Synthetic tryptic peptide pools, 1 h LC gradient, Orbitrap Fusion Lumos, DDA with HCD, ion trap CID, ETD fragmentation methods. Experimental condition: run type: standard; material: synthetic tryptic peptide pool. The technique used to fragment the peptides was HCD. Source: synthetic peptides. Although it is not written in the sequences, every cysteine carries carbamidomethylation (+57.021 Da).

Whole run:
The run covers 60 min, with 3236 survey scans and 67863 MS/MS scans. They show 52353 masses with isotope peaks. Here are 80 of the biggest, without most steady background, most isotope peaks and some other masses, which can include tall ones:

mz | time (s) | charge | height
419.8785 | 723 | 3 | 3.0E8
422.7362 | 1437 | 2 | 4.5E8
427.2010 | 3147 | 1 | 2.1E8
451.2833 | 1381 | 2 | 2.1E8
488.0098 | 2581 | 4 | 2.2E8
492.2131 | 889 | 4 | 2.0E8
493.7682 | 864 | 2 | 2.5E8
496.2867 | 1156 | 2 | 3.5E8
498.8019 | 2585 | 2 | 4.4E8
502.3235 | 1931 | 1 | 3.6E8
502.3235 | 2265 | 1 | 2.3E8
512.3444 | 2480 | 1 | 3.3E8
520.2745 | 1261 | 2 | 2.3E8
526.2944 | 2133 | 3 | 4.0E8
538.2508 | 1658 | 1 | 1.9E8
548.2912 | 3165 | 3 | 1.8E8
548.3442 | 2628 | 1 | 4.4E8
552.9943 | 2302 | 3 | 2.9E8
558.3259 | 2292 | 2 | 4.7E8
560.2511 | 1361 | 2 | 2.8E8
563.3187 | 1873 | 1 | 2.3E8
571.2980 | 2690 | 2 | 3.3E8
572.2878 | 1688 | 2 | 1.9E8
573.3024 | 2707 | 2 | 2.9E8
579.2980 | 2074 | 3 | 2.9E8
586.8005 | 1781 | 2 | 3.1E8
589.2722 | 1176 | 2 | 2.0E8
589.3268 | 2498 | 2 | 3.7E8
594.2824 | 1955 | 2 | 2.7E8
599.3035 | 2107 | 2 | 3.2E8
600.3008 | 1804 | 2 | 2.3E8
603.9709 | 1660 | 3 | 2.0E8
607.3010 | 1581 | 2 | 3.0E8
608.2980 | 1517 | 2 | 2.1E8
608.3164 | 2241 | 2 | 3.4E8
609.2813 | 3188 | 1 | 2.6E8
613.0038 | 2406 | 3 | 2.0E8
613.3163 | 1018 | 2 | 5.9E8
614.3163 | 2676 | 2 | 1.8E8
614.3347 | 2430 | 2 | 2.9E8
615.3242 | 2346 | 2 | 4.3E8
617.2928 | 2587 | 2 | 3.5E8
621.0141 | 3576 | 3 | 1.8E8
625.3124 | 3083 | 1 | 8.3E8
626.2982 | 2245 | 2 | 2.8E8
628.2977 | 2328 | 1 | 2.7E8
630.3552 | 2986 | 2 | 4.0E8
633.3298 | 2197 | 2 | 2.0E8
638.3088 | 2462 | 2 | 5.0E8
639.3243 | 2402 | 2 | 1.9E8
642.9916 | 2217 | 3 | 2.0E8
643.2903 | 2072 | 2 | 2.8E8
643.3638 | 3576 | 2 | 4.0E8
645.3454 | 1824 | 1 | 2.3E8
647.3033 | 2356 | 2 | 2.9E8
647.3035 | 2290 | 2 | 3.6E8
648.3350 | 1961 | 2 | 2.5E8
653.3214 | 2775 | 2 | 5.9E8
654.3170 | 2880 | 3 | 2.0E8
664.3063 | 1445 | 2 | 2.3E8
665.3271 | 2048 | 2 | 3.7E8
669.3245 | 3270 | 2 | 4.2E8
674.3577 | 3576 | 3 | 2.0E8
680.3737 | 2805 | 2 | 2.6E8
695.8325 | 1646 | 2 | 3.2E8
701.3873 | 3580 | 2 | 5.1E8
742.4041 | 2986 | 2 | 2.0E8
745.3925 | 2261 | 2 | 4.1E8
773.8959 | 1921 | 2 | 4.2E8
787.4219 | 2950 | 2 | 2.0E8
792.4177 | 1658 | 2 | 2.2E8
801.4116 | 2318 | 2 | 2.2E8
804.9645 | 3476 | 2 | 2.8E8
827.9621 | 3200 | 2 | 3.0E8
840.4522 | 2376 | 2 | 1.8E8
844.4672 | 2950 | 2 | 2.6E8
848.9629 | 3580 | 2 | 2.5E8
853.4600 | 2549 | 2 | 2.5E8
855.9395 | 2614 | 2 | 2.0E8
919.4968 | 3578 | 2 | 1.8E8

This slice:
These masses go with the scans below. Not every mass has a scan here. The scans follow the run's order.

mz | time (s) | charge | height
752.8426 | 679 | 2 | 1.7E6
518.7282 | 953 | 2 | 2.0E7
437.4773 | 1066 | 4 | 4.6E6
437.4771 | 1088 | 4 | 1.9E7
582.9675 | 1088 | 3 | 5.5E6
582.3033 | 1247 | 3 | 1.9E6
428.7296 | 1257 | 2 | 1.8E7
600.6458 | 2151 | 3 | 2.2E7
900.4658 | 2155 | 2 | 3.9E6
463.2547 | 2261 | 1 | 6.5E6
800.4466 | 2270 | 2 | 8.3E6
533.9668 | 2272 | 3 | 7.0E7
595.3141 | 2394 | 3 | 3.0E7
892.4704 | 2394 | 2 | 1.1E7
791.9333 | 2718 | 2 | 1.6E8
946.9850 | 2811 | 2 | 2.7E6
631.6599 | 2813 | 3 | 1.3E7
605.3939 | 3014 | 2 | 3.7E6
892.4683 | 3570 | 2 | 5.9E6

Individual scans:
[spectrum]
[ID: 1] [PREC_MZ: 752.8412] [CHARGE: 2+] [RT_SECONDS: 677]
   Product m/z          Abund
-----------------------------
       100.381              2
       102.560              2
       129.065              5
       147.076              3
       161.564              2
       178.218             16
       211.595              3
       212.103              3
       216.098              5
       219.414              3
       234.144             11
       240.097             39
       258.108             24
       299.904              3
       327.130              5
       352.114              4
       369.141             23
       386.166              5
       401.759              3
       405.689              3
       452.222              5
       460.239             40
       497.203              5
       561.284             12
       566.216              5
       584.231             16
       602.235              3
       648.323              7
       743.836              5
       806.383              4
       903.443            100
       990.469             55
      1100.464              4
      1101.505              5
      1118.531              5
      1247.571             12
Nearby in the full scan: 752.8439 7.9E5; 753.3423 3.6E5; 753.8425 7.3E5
Annotated peaks: [(234.144, "y2+ +SK"), (460.239, "y4+ +PE"), (561.284, "y5+ +T"), (648.323, "y6+ +S"), (806.383, "y8+ +GT"), (903.443, "y9+ +P"), (452.222, "y9++"), (990.469, "y10+ +S"), (1118.531, "y11+ +Q"), (1247.571, "y12+ +E"), (258.108, "b2+ +EQ"), (602.235, "b5+ +EQS"), (1101.505, "y11-NH3+"), (240.097, "b2-H2O+"), (369.141, "b3-H2O+"), (497.203, "b4-H2O+"), (584.231, "b5-H2O+"), (743.836, "parent-H2O++"), (216.098, "QS internal"), (386.166, "QEQ internal")]
Hits:
1. EQEQSPGTSTPESK | almost certain, 99%

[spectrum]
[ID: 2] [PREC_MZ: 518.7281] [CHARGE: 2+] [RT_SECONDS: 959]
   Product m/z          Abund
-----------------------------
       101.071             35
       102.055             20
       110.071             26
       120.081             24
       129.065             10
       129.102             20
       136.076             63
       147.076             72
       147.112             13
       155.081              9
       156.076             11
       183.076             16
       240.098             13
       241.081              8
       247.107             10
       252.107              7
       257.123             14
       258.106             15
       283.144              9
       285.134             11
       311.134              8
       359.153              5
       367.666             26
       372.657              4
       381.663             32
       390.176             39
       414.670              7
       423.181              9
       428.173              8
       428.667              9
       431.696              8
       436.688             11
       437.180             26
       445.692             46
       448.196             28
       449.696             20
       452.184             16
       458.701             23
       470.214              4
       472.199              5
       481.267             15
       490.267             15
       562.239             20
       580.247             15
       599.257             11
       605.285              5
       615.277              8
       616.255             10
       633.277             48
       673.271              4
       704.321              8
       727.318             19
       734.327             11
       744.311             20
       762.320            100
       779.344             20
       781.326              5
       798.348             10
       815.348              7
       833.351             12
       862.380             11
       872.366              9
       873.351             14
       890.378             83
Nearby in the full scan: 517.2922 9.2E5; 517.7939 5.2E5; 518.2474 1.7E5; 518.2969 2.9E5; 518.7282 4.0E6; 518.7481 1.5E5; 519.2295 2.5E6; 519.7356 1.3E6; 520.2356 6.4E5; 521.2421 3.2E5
Annotated peaks: [(147.076, "y2+ +AG"), (448.196, "b3+ +YFH"), (562.239, "b4+ +N"), (633.277, "b5+ +A"), (762.320, "b6+ +E"), (381.663, "b6++"), (890.378, "b7+ +Q"), (445.692, "b7++"), (129.065, "y2-H2O+"), (257.123, "y3-H2O+"), (258.106, "y3-NH3+"), (616.255, "b5-NH3+"), (744.311, "b6-H2O+"), (372.657, "b6-H2O++"), (872.366, "b7-H2O+"), (436.688, "b7-H2O++"), (283.144, "a2+"), (605.285, "a5+"), (734.327, "a6+"), (862.380, "a7+"), (252.107, "HN internal"), (285.134, "FH internal"), (452.184, "HNAE internal"), (470.214, "FHNA internal"), (101.071, "immonium Q"), (102.055, "immonium E"), (110.071, "immonium H"), (120.081, "immonium F"), (136.076, "immonium Y")]
Hits:
1. YFHNAEQAG | almost certain, 99%

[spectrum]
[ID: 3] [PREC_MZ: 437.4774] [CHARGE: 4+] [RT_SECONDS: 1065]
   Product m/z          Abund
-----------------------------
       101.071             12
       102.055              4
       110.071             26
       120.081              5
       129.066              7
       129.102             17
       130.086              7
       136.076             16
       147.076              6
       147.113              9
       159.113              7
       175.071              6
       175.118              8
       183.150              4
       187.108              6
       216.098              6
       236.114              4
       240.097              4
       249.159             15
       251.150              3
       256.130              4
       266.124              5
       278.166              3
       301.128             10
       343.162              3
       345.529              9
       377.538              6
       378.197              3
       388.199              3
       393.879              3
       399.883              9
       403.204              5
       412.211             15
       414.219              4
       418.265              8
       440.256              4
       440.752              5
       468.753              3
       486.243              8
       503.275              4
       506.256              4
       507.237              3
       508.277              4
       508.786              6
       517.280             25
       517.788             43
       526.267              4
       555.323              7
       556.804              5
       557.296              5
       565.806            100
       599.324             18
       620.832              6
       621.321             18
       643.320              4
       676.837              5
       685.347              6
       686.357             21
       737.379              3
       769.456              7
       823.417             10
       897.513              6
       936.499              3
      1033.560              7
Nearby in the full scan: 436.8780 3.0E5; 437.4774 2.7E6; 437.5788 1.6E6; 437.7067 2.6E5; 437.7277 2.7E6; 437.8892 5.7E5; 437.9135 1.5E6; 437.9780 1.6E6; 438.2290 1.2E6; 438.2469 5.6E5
Annotated peaks: [(175.118, "y1+ +R"), (486.243, "y4+ +SSH"), (599.324, "y5+ +L"), (686.357, "y6+ +S"), (823.417, "y7+ +H"), (412.211, "y7++"), (936.499, "y8+ +L"), (468.753, "y8++"), (1033.560, "y9+ +P"), (517.280, "y9++"), (565.806, "y10++ +P"), (377.538, "y10+++"), (737.379, "y13++ +SQQ"), (187.108, "b2+ +VS"), (403.204, "y7-H2O++"), (508.277, "y9-H2O++"), (556.804, "y10-H2O++"), (557.296, "y10-NH3++"), (620.832, "y11-H2O++"), (621.321, "y11-NH3++"), (685.347, "y12-NH3++"), (256.130, "b3-H2O+"), (343.162, "b4-H2O+"), (159.113, "a2+"), (147.076, "SS-CO internal"), (175.071, "SS internal"), (216.098, "SQ internal"), (251.150, "LH internal"), (101.071, "immonium Q"), (110.071, "immonium H")]
Hits:
1. VSSSQQPPLHSLSSHR | almost certain, 99%

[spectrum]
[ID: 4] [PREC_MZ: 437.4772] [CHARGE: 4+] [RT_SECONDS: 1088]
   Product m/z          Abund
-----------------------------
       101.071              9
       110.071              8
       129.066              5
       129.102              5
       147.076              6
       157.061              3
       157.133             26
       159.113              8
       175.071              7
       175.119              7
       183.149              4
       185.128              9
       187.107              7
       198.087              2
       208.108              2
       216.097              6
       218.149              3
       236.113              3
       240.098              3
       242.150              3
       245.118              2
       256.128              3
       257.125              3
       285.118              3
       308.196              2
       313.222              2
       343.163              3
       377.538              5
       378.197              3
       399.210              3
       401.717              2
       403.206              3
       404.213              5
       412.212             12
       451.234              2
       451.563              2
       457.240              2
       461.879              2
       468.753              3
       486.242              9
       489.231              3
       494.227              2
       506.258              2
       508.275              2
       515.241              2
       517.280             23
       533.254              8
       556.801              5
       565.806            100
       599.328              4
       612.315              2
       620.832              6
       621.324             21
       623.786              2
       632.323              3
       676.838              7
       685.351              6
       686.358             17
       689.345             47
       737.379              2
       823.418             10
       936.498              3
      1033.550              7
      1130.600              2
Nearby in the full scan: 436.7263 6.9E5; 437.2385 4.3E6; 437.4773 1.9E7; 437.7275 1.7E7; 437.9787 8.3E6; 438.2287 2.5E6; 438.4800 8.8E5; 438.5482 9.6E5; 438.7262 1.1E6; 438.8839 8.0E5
The same precursor as scan 3 and at about the same time. Recurring here: that scan's y7++, y8+, y8++, y9+, y9++, y10++, y10+++ and y13++.
Annotated peaks: [(175.119, "y1+ +R"), (399.210, "y3+ +SH"), (486.242, "y4+ +S"), (599.328, "y5+ +L"), (686.358, "y6+ +S"), (823.418, "y7+ +H"), (412.212, "y7++"), (936.498, "y8+ +L"), (468.753, "y8++"), (1033.550, "y9+ +P"), (517.280, "y9++"), (1130.600, "y10+ +P"), (565.806, "y10++"), (377.538, "y10+++"), (737.379, "y13++ +SQQ"), (187.107, "b2+ +VS"), (489.231, "b5+ +SSQ"), (403.206, "y7-H2O++"), (508.275, "y9-H2O++"), (556.801, "y10-H2O++"), (620.832, "y11-H2O++"), (621.324, "y11-NH3++"), (685.351, "y12-NH3++"), (256.128, "b3-H2O+"), (343.163, "b4-H2O+"), (159.113, "a2+"), (147.076, "SS-CO internal"), (157.061, "SS-H2O internal"), (175.071, "SS internal"), (198.087, "SQ-H2O internal"), (216.097, "SQ internal"), (257.125, "QQ internal"), (308.196, "PPL internal"), (451.234, "QQPP internal"), (101.071, "immonium Q"), (110.071, "immonium H")]
Hits:
1. VSSSQQPPLHSLSSHR | almost certain, 99%

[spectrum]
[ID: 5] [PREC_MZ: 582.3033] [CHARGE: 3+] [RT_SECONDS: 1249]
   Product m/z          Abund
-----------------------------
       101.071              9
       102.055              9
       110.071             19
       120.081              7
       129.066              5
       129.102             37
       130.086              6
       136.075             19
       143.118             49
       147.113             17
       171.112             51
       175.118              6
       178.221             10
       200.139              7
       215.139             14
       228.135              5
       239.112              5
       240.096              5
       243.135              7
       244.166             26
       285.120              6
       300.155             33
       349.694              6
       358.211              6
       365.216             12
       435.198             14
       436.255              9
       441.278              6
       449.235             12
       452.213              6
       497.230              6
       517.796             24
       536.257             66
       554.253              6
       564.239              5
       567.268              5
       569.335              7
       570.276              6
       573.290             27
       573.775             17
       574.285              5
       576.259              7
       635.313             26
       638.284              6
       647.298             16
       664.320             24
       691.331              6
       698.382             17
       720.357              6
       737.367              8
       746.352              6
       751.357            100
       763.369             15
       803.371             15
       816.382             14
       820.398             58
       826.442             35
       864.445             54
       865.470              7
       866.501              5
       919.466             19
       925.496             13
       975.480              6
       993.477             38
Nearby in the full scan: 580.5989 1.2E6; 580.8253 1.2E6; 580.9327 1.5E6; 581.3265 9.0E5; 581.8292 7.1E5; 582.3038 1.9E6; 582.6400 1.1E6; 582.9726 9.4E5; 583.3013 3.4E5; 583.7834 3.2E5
Annotated peaks: [(147.113, "y1+ +K"), (435.198, "y3+ +CQ"), (536.257, "y4+ +T"), (635.313, "y5+ +V"), (763.369, "y6+ +Q"), (820.398, "y7+ +G"), (919.466, "y8+ +V"), (200.139, "b2+ +KA"), (441.278, "b4+ +QL"), (569.335, "b5+ +Q"), (698.382, "b6+ +E"), (349.694, "b6++"), (826.442, "b7+ +Q"), (925.496, "b8+ +V"), (129.102, "y1-H2O+"), (130.086, "y1-NH3+"), (746.352, "y6-NH3+"), (803.371, "y7-NH3+"), (101.071, "immonium Q"), (102.055, "immonium E")]
Hits:
1. KAQLQEQVGQVTCQK | almost certain, 99%

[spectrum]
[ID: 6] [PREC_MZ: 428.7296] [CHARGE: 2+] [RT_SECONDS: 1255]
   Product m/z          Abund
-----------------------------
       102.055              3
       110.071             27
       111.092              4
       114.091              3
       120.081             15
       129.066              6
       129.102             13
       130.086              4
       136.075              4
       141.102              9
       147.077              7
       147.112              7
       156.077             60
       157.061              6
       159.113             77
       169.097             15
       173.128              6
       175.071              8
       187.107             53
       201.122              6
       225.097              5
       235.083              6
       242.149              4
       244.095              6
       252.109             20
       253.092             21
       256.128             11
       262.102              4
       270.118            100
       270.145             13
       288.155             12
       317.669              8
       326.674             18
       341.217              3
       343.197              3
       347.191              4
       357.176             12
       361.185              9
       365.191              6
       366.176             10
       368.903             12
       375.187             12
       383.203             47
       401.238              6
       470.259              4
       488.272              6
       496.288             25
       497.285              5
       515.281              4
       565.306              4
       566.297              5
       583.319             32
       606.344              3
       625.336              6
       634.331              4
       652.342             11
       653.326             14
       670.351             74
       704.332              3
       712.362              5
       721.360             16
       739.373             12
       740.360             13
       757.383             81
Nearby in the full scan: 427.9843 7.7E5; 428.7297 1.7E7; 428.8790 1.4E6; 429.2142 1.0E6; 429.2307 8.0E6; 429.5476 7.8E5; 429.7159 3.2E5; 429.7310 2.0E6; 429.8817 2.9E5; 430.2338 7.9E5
Annotated peaks: [(156.077, "y1+ +H"), (270.118, "y2+ +N"), (383.203, "y3+ +I"), (496.288, "y4+ +L"), (583.319, "y5+ +S"), (670.351, "y6+ +S"), (757.383, "y7+ +S"), (187.107, "b2+ +VS"), (252.109, "y2-H2O+"), (253.092, "y2-NH3+"), (365.191, "y3-H2O+"), (366.176, "y3-NH3+"), (565.306, "y5-H2O+"), (566.297, "y5-NH3+"), (652.342, "y6-H2O+"), (653.326, "y6-NH3+"), (326.674, "y6-H2O++"), (739.373, "y7-H2O+"), (740.360, "y7-NH3+"), (169.097, "b2-H2O+"), (256.128, "b3-H2O+"), (159.113, "a2+"), (147.077, "SS-CO internal"), (157.061, "SS-H2O internal"), (173.128, "SL-CO internal"), (175.071, "SS internal"), (201.122, "SL internal"), (244.095, "SSS-H2O internal"), (262.102, "SSS internal"), (270.145, "SSL-H2O internal"), (288.155, "SSL internal"), (341.217, "LIN internal"), (375.187, "SSSL internal"), (401.238, "SSLI internal"), (110.071, "immonium H"), (497.285, "y4+ M+1")]
Hits:
1. VSSSLINH | almost certain, 99%

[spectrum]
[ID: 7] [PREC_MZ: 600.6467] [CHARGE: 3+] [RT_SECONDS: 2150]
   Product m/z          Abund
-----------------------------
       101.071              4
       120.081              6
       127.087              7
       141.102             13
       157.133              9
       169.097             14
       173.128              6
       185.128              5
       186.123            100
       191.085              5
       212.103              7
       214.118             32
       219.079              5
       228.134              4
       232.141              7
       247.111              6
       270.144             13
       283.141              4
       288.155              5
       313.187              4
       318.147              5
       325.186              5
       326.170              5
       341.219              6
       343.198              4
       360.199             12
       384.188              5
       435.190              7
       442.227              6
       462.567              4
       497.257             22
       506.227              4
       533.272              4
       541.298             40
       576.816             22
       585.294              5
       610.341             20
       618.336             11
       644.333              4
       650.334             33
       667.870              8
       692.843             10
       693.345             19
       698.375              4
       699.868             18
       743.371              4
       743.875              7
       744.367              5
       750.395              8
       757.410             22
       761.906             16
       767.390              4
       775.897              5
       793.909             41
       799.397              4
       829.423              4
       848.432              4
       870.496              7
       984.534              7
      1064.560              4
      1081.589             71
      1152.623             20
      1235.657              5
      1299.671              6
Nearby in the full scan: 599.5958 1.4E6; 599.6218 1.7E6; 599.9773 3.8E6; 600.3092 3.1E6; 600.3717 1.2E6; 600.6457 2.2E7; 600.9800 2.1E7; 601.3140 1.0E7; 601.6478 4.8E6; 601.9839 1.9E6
Annotated peaks: [(232.141, "y2+ +GR"), (360.199, "y3+ +Q"), (497.257, "y4+ +H"), (610.341, "y5+ +L"), (757.410, "y6+ +F"), (870.496, "y7+ +L"), (984.534, "y8+ +N"), (1081.589, "y9+ +P"), (541.298, "y9++"), (1152.623, "y10+ +A"), (576.816, "y10++"), (1299.671, "y11+ +M[Oxidation]"), (650.334, "y11++"), (699.868, "y12++ +V"), (750.395, "y13++ +T"), (793.909, "y14++ +S"), (214.118, "b2+ +NV"), (1064.560, "y9-NH3+"), (1235.657, "y11-CH4SO+"), (618.336, "y11-CH4SO++"), (667.870, "y12-CH4SO++"), (761.906, "y14-CH4SO++"), (283.141, "b3-H2O+"), (384.188, "b4-H2O+"), (775.897, "b14-H2O++"), (186.123, "a2+"), (141.102, "AP-CO internal"), (169.097, "AP internal"), (191.085, "M[Oxidation]A-CO internal"), (212.103, "PN internal"), (219.079, "M[Oxidation]A internal"), (228.134, "NL internal"), (247.111, "VM[Oxidation] internal"), (270.144, "VST-H2O internal"), (288.155, "VST internal"), (318.147, "VM[Oxidation]A internal"), (325.186, "PNL internal"), (435.190, "STVM[Oxidation] internal"), (101.071, "immonium Q"), (120.081, "immonium F")]
Hits:
1. NVSTVM[Oxidation]APNLFLHQGR | almost certain, 99%

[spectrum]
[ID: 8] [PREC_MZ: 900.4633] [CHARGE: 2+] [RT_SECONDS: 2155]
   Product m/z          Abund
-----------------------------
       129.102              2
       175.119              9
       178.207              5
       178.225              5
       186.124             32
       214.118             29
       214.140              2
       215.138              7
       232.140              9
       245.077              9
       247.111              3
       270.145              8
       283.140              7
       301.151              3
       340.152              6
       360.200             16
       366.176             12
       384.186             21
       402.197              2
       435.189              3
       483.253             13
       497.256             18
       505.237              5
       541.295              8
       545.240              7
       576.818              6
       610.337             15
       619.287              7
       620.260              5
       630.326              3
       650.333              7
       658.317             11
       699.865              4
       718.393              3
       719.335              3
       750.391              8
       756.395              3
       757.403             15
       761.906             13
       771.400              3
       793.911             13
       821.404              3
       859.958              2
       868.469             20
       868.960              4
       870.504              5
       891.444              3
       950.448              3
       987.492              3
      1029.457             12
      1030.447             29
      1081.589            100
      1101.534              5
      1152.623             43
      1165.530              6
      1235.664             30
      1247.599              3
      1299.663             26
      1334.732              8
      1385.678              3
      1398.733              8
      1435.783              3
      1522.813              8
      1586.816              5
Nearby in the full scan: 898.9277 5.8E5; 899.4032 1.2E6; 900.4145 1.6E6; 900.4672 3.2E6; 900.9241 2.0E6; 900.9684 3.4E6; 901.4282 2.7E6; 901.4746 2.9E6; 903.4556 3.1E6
Same neutral mass as scan 7, at another charge and at about the same time. The peaks in common include that scan's y9++, y10+, y10++, y11+, y11++, y12++, y13++ and y14++.
Annotated peaks: [(175.119, "y1+ +R"), (232.140, "y2+ +G"), (360.200, "y3+ +Q"), (497.256, "y4+ +H"), (610.337, "y5+ +L"), (757.403, "y6+ +F"), (870.504, "y7+ +L"), (1081.589, "y9+ +PN"), (541.295, "y9++"), (1152.623, "y10+ +A"), (576.818, "y10++"), (1299.663, "y11+ +M[Oxidation]"), (650.333, "y11++"), (1398.733, "y12+ +V"), (699.865, "y12++"), (750.391, "y13++ +T"), (1586.816, "y14+ +S"), (793.911, "y14++"), (214.118, "b2+ +NV"), (301.151, "b3+ +S"), (402.197, "b4+ +T"), (719.335, "b7+ +VM[Oxidation]A"), (1235.664, "y11-CH4SO+"), (1334.732, "y12-CH4SO+"), (1435.783, "y13-CH4SO+"), (718.393, "y13-CH4SO++"), (1522.813, "y14-CH4SO+"), (761.906, "y14-CH4SO++"), (283.140, "b3-H2O+"), (384.186, "b4-H2O+"), (483.253, "b5-H2O+"), (186.124, "a2+"), (868.469, "parent-CH4SO++"), (891.444, "parent-H2O++"), (247.111, "VM[Oxidation] internal"), (435.189, "STVM[Oxidation] internal"), (868.960, "parent-CH4SO++ M+1")]
Hits:
1. NVSTVM[Oxidation]APNLFLHQGR | almost certain, 99%

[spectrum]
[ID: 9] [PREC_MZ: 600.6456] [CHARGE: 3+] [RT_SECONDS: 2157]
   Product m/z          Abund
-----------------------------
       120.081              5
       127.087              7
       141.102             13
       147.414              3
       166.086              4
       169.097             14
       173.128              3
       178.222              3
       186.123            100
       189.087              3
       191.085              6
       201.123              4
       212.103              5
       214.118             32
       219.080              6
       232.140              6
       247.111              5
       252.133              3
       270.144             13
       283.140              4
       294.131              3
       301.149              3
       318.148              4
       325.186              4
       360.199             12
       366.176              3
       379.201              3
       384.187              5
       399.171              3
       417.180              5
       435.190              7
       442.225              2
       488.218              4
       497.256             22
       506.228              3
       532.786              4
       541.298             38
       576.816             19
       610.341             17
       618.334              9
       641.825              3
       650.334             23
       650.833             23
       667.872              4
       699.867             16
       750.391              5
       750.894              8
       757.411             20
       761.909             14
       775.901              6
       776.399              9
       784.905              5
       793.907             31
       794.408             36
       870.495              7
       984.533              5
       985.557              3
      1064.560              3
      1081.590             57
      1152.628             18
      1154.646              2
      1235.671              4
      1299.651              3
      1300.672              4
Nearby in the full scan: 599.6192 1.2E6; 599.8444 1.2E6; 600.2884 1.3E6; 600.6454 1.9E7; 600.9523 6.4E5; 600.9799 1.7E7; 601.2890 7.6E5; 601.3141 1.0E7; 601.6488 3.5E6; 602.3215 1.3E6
The same neutral mass as scan 8, at another charge and at about the same time. Recurring here: scan 8's y9++, y10+, y10++, y11+, y11++, y12++, y13++ and y14++.
Annotated peaks: [(232.140, "y2+ +GR"), (360.199, "y3+ +Q"), (497.256, "y4+ +H"), (610.341, "y5+ +L"), (757.411, "y6+ +F"), (870.495, "y7+ +L"), (984.533, "y8+ +N"), (1081.590, "y9+ +P"), (541.298, "y9++"), (1152.628, "y10+ +A"), (576.816, "y10++"), (1299.651, "y11+ +M[Oxidation]"), (650.334, "y11++"), (699.867, "y12++ +V"), (750.391, "y13++ +T"), (793.907, "y14++ +S"), (214.118, "b2+ +NV"), (301.149, "b3+ +S"), (1064.560, "y9-NH3+"), (532.786, "y9-NH3++"), (1235.671, "y11-CH4SO+"), (618.334, "y11-CH4SO++"), (641.825, "y11-NH3++"), (667.872, "y12-CH4SO++"), (761.909, "y14-CH4SO++"), (283.140, "b3-H2O+"), (384.187, "b4-H2O+"), (186.123, "a2+"), (141.102, "AP-CO internal"), (169.097, "AP internal"), (173.128, "TV-CO internal"), (189.087, "ST internal"), (191.085, "M[Oxidation]A-CO internal"), (201.123, "TV internal"), (212.103, "PN internal"), (219.080, "M[Oxidation]A internal"), (247.111, "VM[Oxidation] internal"), (318.148, "VM[Oxidation]A internal"), (325.186, "PNL internal"), (435.190, "STVM[Oxidation] internal"), (120.081, "immonium F"), (650.833, "y11++ M+1"), (750.894, "y13++ M+1"), (794.408, "y14++ M+1"), (1300.672, "y11+ M+1")]
Hits:
1. NVSTVM[Oxidation]APNLFLHQGR | almost certain, 99%

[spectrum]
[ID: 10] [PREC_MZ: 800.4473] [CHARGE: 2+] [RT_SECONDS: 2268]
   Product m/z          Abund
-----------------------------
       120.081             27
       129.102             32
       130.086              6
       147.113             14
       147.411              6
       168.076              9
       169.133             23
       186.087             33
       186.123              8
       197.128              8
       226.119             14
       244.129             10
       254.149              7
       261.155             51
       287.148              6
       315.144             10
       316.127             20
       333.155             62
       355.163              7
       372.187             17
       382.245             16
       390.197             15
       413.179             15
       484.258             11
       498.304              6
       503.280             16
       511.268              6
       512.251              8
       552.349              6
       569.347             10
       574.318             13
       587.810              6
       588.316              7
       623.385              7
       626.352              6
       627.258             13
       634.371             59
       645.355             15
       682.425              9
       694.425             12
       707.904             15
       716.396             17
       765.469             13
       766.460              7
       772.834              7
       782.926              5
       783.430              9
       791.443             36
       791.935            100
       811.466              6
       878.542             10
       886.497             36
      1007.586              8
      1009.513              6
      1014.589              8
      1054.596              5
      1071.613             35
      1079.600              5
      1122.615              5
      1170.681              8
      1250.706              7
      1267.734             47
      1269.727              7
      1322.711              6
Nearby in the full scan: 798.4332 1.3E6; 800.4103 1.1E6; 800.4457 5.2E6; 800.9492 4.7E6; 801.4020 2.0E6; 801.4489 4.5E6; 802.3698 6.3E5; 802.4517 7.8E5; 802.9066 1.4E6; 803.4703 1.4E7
Annotated peaks: [(147.113, "y1+ +K"), (261.155, "y2+ +N"), (390.197, "y3+ +E"), (503.280, "y4+ +L"), (574.318, "y5+ +A"), (645.355, "y6+ +A"), (716.396, "y7+ +A"), (886.497, "y9+ +GL"), (1014.589, "y10+ +K"), (1071.613, "y11+ +G"), (1170.681, "y12+ +V"), (1267.734, "y13+ +P"), (634.371, "y13++"), (707.904, "y14++ +F"), (186.087, "b2+ +QG"), (333.155, "b3+ +F"), (129.102, "y1-H2O+"), (130.086, "y1-NH3+"), (244.129, "y2-NH3+"), (372.187, "y3-H2O+"), (811.466, "y8-H2O+"), (1054.596, "y11-NH3+"), (1250.706, "y13-NH3+"), (168.076, "b2-H2O+"), (315.144, "b3-H2O+"), (316.127, "b3-NH3+"), (413.179, "b4-NH3+"), (511.268, "b5-H2O+"), (512.251, "b5-NH3+"), (1079.600, "b12-H2O+"), (1322.711, "b14-NH3+"), (791.443, "parent-H2O++"), (791.935, "parent-NH3++"), (169.133, "PV-CO internal"), (186.123, "GK internal"), (197.128, "PV internal"), (254.149, "PVG internal"), (382.245, "PVGK internal"), (552.349, "PVGKGL internal"), (120.081, "immonium F")]
Hits:
1. QGFPVGKGLAAALENK | almost certain, 99%

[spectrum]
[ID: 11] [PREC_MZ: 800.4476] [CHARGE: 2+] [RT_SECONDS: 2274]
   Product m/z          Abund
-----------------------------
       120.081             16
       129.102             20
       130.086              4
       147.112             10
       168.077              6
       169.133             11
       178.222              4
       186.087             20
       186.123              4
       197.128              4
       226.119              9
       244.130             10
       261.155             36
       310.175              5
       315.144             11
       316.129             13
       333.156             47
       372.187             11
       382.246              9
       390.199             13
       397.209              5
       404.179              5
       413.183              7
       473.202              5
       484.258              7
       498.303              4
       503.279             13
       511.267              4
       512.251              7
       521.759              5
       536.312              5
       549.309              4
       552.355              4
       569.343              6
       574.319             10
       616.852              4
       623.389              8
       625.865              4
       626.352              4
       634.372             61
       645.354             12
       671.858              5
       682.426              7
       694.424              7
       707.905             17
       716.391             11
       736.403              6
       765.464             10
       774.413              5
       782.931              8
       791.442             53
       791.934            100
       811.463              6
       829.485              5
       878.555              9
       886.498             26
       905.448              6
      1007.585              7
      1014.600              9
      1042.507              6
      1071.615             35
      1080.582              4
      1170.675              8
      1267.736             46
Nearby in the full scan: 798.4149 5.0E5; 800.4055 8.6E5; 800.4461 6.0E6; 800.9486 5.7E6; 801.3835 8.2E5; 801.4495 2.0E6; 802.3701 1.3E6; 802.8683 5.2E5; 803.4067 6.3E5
The same precursor as scan 10 and at about the same time. The peaks in common include scan 10's y7+, y9+, y10+, y11+, y12+, y13+, y13++ and y14++.
Annotated peaks: [(147.112, "y1+ +K"), (261.155, "y2+ +N"), (390.199, "y3+ +E"), (503.279, "y4+ +L"), (574.319, "y5+ +A"), (645.354, "y6+ +A"), (716.391, "y7+ +A"), (886.498, "y9+ +GL"), (1014.600, "y10+ +K"), (1071.615, "y11+ +G"), (536.312, "y11++"), (1170.675, "y12+ +V"), (1267.736, "y13+ +P"), (634.372, "y13++"), (707.905, "y14++ +F"), (186.087, "b2+ +QG"), (333.156, "b3+ +F"), (549.309, "b12++"), (129.102, "y1-H2O+"), (130.086, "y1-NH3+"), (244.130, "y2-NH3+"), (372.187, "y3-H2O+"), (811.463, "y8-H2O+"), (168.077, "b2-H2O+"), (315.144, "b3-H2O+"), (316.129, "b3-NH3+"), (413.183, "b4-NH3+"), (511.267, "b5-H2O+"), (512.251, "b5-NH3+"), (1080.582, "b12-NH3+"), (791.442, "parent-H2O++"), (791.934, "parent-NH3++"), (169.133, "PV-CO internal"), (186.123, "GK internal"), (197.128, "PV internal"), (382.246, "PVGK internal"), (552.355, "PVGKGL internal"), (120.081, "immonium F")]
Hits:
1. QGFPVGKGLAAALENK | almost certain, 99%

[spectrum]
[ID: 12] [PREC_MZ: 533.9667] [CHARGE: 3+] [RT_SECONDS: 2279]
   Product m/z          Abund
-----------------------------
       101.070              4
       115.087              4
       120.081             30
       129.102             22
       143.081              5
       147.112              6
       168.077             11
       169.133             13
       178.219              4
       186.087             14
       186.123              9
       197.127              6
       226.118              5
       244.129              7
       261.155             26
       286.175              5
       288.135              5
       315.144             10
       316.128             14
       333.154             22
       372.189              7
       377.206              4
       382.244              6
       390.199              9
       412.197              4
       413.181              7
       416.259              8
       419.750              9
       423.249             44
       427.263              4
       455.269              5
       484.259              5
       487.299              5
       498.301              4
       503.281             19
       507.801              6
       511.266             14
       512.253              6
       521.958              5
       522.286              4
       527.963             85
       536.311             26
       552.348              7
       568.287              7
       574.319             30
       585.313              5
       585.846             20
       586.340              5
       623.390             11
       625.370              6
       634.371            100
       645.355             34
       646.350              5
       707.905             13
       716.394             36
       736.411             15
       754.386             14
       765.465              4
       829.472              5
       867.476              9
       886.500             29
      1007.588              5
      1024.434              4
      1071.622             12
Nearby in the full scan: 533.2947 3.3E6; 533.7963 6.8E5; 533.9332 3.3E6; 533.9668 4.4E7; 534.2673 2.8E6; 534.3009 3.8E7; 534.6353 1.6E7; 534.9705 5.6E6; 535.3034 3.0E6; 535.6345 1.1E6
The same neutral mass as scan 10, at another charge and at about the same time. The peaks in common include scan 10's y4+, y5+, y6+, y7+, y9+, y11+, y13++ and y14++.
Annotated peaks: [(147.112, "y1+ +K"), (261.155, "y2+ +N"), (390.199, "y3+ +E"), (503.281, "y4+ +L"), (574.319, "y5+ +A"), (645.355, "y6+ +A"), (716.394, "y7+ +A"), (829.472, "y8+ +L"), (886.500, "y9+ +G"), (507.801, "y10++ +K"), (1071.622, "y11+ +G"), (536.311, "y11++"), (585.846, "y12++ +V"), (634.371, "y13++ +P"), (423.249, "y13+++"), (707.905, "y14++ +F"), (736.411, "y15++ +G"), (186.087, "b2+ +QG"), (333.154, "b3+ +F"), (129.102, "y1-H2O+"), (244.129, "y2-NH3+"), (372.189, "y3-H2O+"), (625.370, "y13-H2O++"), (168.077, "b2-H2O+"), (315.144, "b3-H2O+"), (316.128, "b3-NH3+"), (412.197, "b4-H2O+"), (413.181, "b4-NH3+"), (511.266, "b5-H2O+"), (512.253, "b5-NH3+"), (568.287, "b6-H2O+"), (754.386, "b8-NH3+"), (377.206, "b8-H2O++"), (867.476, "b9-NH3+"), (101.070, "a1+"), (527.963, "parent-H2O+++"), (115.087, "AA-CO internal"), (143.081, "AA internal"), (169.133, "PV-CO internal"), (186.123, "GK internal"), (197.127, "PV internal"), (382.244, "PVGK internal"), (552.348, "PVGKGL internal"), (120.081, "immonium F"), (586.340, "y12++ M+1"), (646.350, "y6+ M+1")]
Hits:
1. QGFPVGKGLAAALENK | almost certain, 99%

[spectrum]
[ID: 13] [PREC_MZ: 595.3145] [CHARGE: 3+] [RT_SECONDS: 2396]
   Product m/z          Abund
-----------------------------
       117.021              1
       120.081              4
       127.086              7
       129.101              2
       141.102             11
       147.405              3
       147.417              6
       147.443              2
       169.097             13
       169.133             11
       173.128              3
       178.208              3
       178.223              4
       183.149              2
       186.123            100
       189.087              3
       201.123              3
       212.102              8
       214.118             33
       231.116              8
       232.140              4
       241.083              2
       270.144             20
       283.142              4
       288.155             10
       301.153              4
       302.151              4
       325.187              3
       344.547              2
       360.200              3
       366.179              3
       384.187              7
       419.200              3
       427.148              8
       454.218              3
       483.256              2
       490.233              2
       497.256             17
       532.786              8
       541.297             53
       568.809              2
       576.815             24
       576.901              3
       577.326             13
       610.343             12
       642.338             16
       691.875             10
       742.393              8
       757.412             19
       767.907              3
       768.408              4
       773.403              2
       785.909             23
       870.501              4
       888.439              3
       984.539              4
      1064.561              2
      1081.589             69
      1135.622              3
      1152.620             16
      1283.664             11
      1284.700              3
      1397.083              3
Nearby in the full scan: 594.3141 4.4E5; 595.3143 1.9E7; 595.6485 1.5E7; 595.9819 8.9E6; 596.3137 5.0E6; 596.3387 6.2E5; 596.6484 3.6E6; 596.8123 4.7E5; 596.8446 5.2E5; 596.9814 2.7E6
Relative to scan 8, the neutral mass is about 15.99 Da lighter. Recurring here: that scan's y4+, y5+, y6+, y7+, y9+, y9++, y10+ and y10++. Shifted by that mass, divided by the ion's charge: scan 8's y11+ to 1283.664, y11++ to 642.338, y12++ to 691.875, y13++ to 742.393, y14++ to 785.909.
Annotated peaks: [(232.140, "y2+ +GR"), (360.200, "y3+ +Q"), (497.256, "y4+ +H"), (610.343, "y5+ +L"), (757.412, "y6+ +F"), (870.501, "y7+ +L"), (984.539, "y8+ +N"), (1081.589, "y9+ +P"), (541.297, "y9++"), (1152.620, "y10+ +A"), (576.815, "y10++"), (1283.664, "y11+ +M"), (642.338, "y11++"), (691.875, "y12++ +V"), (742.393, "y13++ +T"), (785.909, "y14++ +S"), (214.118, "b2+ +NV"), (301.153, "b3+ +S"), (1064.561, "y9-NH3+"), (532.786, "y9-NH3++"), (283.142, "b3-H2O+"), (384.187, "b4-H2O+"), (483.256, "b5-H2O+"), (767.907, "b14-H2O++"), (186.123, "a2+"), (141.102, "AP-CO internal"), (169.097, "AP internal"), (173.128, "TV-CO internal"), (189.087, "ST internal"), (201.123, "TV internal"), (212.102, "PN internal"), (231.116, "VM internal"), (270.144, "VST-H2O internal"), (288.155, "VST internal"), (302.151, "VMA internal"), (325.187, "PNL internal"), (419.200, "STVM internal"), (120.081, "immonium F"), (577.326, "y10++ M+1"), (768.408, "b14-H2O++ M+1")]
Hits:
1. NVSTVMAPNLFLHQGR | almost certain, 99%

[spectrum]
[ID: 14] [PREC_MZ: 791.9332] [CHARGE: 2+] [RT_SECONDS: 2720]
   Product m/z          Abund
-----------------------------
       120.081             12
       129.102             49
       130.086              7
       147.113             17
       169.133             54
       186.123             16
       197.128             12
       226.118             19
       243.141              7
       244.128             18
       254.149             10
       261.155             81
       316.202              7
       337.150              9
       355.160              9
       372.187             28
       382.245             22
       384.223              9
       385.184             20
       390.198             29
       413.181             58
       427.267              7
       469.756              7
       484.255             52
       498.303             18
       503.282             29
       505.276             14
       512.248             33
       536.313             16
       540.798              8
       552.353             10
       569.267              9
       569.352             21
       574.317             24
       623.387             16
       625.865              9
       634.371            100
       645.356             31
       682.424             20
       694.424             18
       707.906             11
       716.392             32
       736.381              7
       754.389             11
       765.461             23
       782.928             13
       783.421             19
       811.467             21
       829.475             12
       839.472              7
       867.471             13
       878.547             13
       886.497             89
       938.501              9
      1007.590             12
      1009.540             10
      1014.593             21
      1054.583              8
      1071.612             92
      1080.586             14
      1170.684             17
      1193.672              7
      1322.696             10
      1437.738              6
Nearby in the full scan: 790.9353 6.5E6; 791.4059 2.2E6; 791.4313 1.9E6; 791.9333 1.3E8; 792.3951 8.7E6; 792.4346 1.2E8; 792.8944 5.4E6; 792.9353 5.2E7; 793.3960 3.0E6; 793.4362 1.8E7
Compared with scan 12, this peptide measures about 17.03 Da lighter. Shared peaks include scan 12's y6+, y7+, y8+, y9+, y11+, y11++, y13++ and y14++.
Annotated peaks: [(147.113, "y1+ +K"), (261.155, "y2+ +N"), (390.198, "y3+ +E"), (503.282, "y4+ +L"), (574.317, "y5+ +A"), (645.356, "y6+ +A"), (716.392, "y7+ +A"), (829.475, "y8+ +L"), (886.497, "y9+ +G"), (1014.593, "y10+ +K"), (1071.612, "y11+ +G"), (536.313, "y11++"), (1170.684, "y12+ +V"), (634.371, "y13++ +P"), (707.906, "y14++ +F"), (413.181, "b4+"), (512.248, "b5+ +V"), (569.267, "b6+ +G"), (754.389, "b8+ +KG"), (867.471, "b9+ +L"), (938.501, "b10+ +A"), (469.756, "b10++"), (1009.540, "b11+ +A"), (505.276, "b11++"), (1080.586, "b12+ +A"), (540.798, "b12++"), (1193.672, "b13+ +L"), (1322.696, "b14+ +E"), (129.102, "y1-H2O+"), (130.086, "y1-NH3+"), (243.141, "y2-H2O+"), (244.128, "y2-NH3+"), (372.187, "y3-H2O+"), (811.467, "y8-H2O+"), (1054.583, "y11-NH3+"), (625.865, "y13-NH3++"), (736.381, "b8-H2O+"), (385.184, "a4+"), (484.255, "a5+"), (839.472, "a9+"), (782.928, "parent-H2O++"), (783.421, "parent-NH3++"), (169.133, "PV-CO internal"), (186.123, "GK internal"), (197.128, "PV internal"), (254.149, "PVG internal"), (382.245, "PVGK internal"), (552.353, "PVGKGL internal"), (120.081, "immonium F")]
Hits:
1. [Gln->pyro-Glu]-QGFPVGKGLAAALENK | almost certain, 99%

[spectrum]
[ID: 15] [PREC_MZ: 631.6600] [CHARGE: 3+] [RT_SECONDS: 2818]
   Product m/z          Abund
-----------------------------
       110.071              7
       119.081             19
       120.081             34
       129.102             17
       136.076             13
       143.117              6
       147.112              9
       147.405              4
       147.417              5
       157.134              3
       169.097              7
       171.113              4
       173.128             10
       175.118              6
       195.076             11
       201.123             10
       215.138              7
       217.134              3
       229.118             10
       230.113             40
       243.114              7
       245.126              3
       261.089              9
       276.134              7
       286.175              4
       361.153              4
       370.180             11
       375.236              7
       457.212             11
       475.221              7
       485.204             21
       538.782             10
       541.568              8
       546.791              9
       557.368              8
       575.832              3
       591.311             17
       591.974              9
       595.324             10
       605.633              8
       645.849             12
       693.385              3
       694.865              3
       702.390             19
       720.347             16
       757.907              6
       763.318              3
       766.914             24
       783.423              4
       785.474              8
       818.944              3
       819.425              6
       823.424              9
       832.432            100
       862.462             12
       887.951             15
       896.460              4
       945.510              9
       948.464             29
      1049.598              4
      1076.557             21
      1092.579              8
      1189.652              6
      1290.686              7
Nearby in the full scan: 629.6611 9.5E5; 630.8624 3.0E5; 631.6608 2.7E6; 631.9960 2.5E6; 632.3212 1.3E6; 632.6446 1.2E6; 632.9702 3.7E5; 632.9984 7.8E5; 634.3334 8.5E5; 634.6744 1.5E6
Annotated peaks: [(175.118, "y1+ +R"), (375.236, "y3+ +IS"), (591.311, "y5+ +SE"), (720.347, "y6+ +E"), (948.464, "y8+ +DL"), (1076.557, "y9+ +K"), (538.782, "y9++"), (1189.652, "y10+ +I"), (595.324, "y10++"), (1290.686, "y11+ +T"), (645.849, "y11++"), (702.390, "y12++ +L"), (766.914, "y13++ +E"), (832.432, "y14++ +M"), (896.460, "y15++ +Q"), (230.113, "b2+ +TQ"), (361.153, "b3+ +M"), (945.510, "b8+"), (245.126, "y2-NH3+"), (693.385, "y12-H2O++"), (757.907, "y13-H2O++"), (823.424, "y14-H2O++"), (887.951, "y15-NH3++"), (173.128, "IS-CO internal"), (201.123, "IS internal"), (215.138, "LT internal"), (229.118, "DL internal"), (261.089, "ME internal"), (475.221, "MELT internal")]
Hits:
1. TQMELTIKDLESEISR | almost certain, 99%

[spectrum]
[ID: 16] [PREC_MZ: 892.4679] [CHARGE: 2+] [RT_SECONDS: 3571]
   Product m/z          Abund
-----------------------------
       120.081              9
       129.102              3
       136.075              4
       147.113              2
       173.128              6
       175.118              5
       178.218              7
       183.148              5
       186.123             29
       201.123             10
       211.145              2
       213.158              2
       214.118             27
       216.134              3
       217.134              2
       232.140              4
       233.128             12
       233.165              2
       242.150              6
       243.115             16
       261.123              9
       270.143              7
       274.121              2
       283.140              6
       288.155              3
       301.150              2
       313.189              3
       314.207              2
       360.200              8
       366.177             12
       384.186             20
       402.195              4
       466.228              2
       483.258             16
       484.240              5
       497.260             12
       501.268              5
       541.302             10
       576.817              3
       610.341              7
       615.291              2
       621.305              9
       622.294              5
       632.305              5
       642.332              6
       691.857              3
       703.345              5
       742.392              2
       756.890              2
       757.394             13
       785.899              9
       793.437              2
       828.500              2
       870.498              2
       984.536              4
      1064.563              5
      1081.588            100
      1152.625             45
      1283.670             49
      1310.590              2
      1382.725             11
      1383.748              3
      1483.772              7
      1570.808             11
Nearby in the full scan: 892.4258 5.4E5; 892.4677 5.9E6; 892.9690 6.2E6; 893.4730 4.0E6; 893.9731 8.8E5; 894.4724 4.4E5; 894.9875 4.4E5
The same neutral mass as scan 13, in a different charge state, but 20 min later. Shared peaks include scan 13's y9+, y9++, y10+, y10++, y11+, y11++, y13++ and y14++.
Annotated peaks: [(175.118, "y1+ +R"), (232.140, "y2+ +G"), (360.200, "y3+ +Q"), (497.260, "y4+ +H"), (610.341, "y5+ +L"), (757.394, "y6+ +F"), (870.498, "y7+ +L"), (984.536, "y8+ +N"), (1081.588, "y9+ +P"), (541.302, "y9++"), (1152.625, "y10+ +A"), (576.817, "y10++"), (1283.670, "y11+ +M"), (642.332, "y11++"), (1382.725, "y12+ +V"), (691.857, "y12++"), (1483.772, "y13+ +T"), (742.392, "y13++"), (1570.808, "y14+ +S"), (785.899, "y14++"), (214.118, "b2+ +NV"), (301.150, "b3+ +S"), (402.195, "b4+ +T"), (501.268, "b5+ +V"), (632.305, "b6+ +M"), (703.345, "b7+ +A"), (1064.563, "y9-NH3+"), (283.140, "b3-H2O+"), (384.186, "b4-H2O+"), (483.258, "b5-H2O+"), (484.240, "b5-NH3+"), (615.291, "b6-NH3+"), (186.123, "a2+"), (173.128, "TV-CO internal"), (201.123, "TV internal"), (270.143, "VST-H2O internal"), (288.155, "VST internal"), (120.081, "immonium F"), (1383.748, "y12+ M+1")]
Hits:
1. NVSTVMAPNLFLHQGR | almost certain, 99%

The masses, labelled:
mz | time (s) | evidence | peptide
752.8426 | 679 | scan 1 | EQEQSPGTSTPESK
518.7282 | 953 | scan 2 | YFHNAEQAG
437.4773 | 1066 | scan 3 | VSSSQQPPLHSLSSHR
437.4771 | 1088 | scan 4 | VSSSQQPPLHSLSSHR
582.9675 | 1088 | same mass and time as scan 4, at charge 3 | VSSSQQPPLHSLSSHR
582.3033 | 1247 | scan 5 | KAQLQEQVGQVTCQK
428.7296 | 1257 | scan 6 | VSSSLINH
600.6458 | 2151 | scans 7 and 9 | NVSTVM[Oxidation]APNLFLHQGR
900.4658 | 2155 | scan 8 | NVSTVM[Oxidation]APNLFLHQGR
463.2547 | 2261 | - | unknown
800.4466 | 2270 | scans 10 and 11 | QGFPVGKGLAAALENK
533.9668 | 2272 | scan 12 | QGFPVGKGLAAALENK
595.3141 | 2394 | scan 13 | NVSTVMAPNLFLHQGR
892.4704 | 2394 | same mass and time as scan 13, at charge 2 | NVSTVMAPNLFLHQGR
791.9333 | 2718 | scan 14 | [Gln->pyro-Glu]-QGFPVGKGLAAALENK
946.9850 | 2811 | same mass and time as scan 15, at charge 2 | TQMELTIKDLESEISR
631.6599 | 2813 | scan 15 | TQMELTIKDLESEISR
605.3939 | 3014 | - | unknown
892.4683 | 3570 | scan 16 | NVSTVMAPNLFLHQGR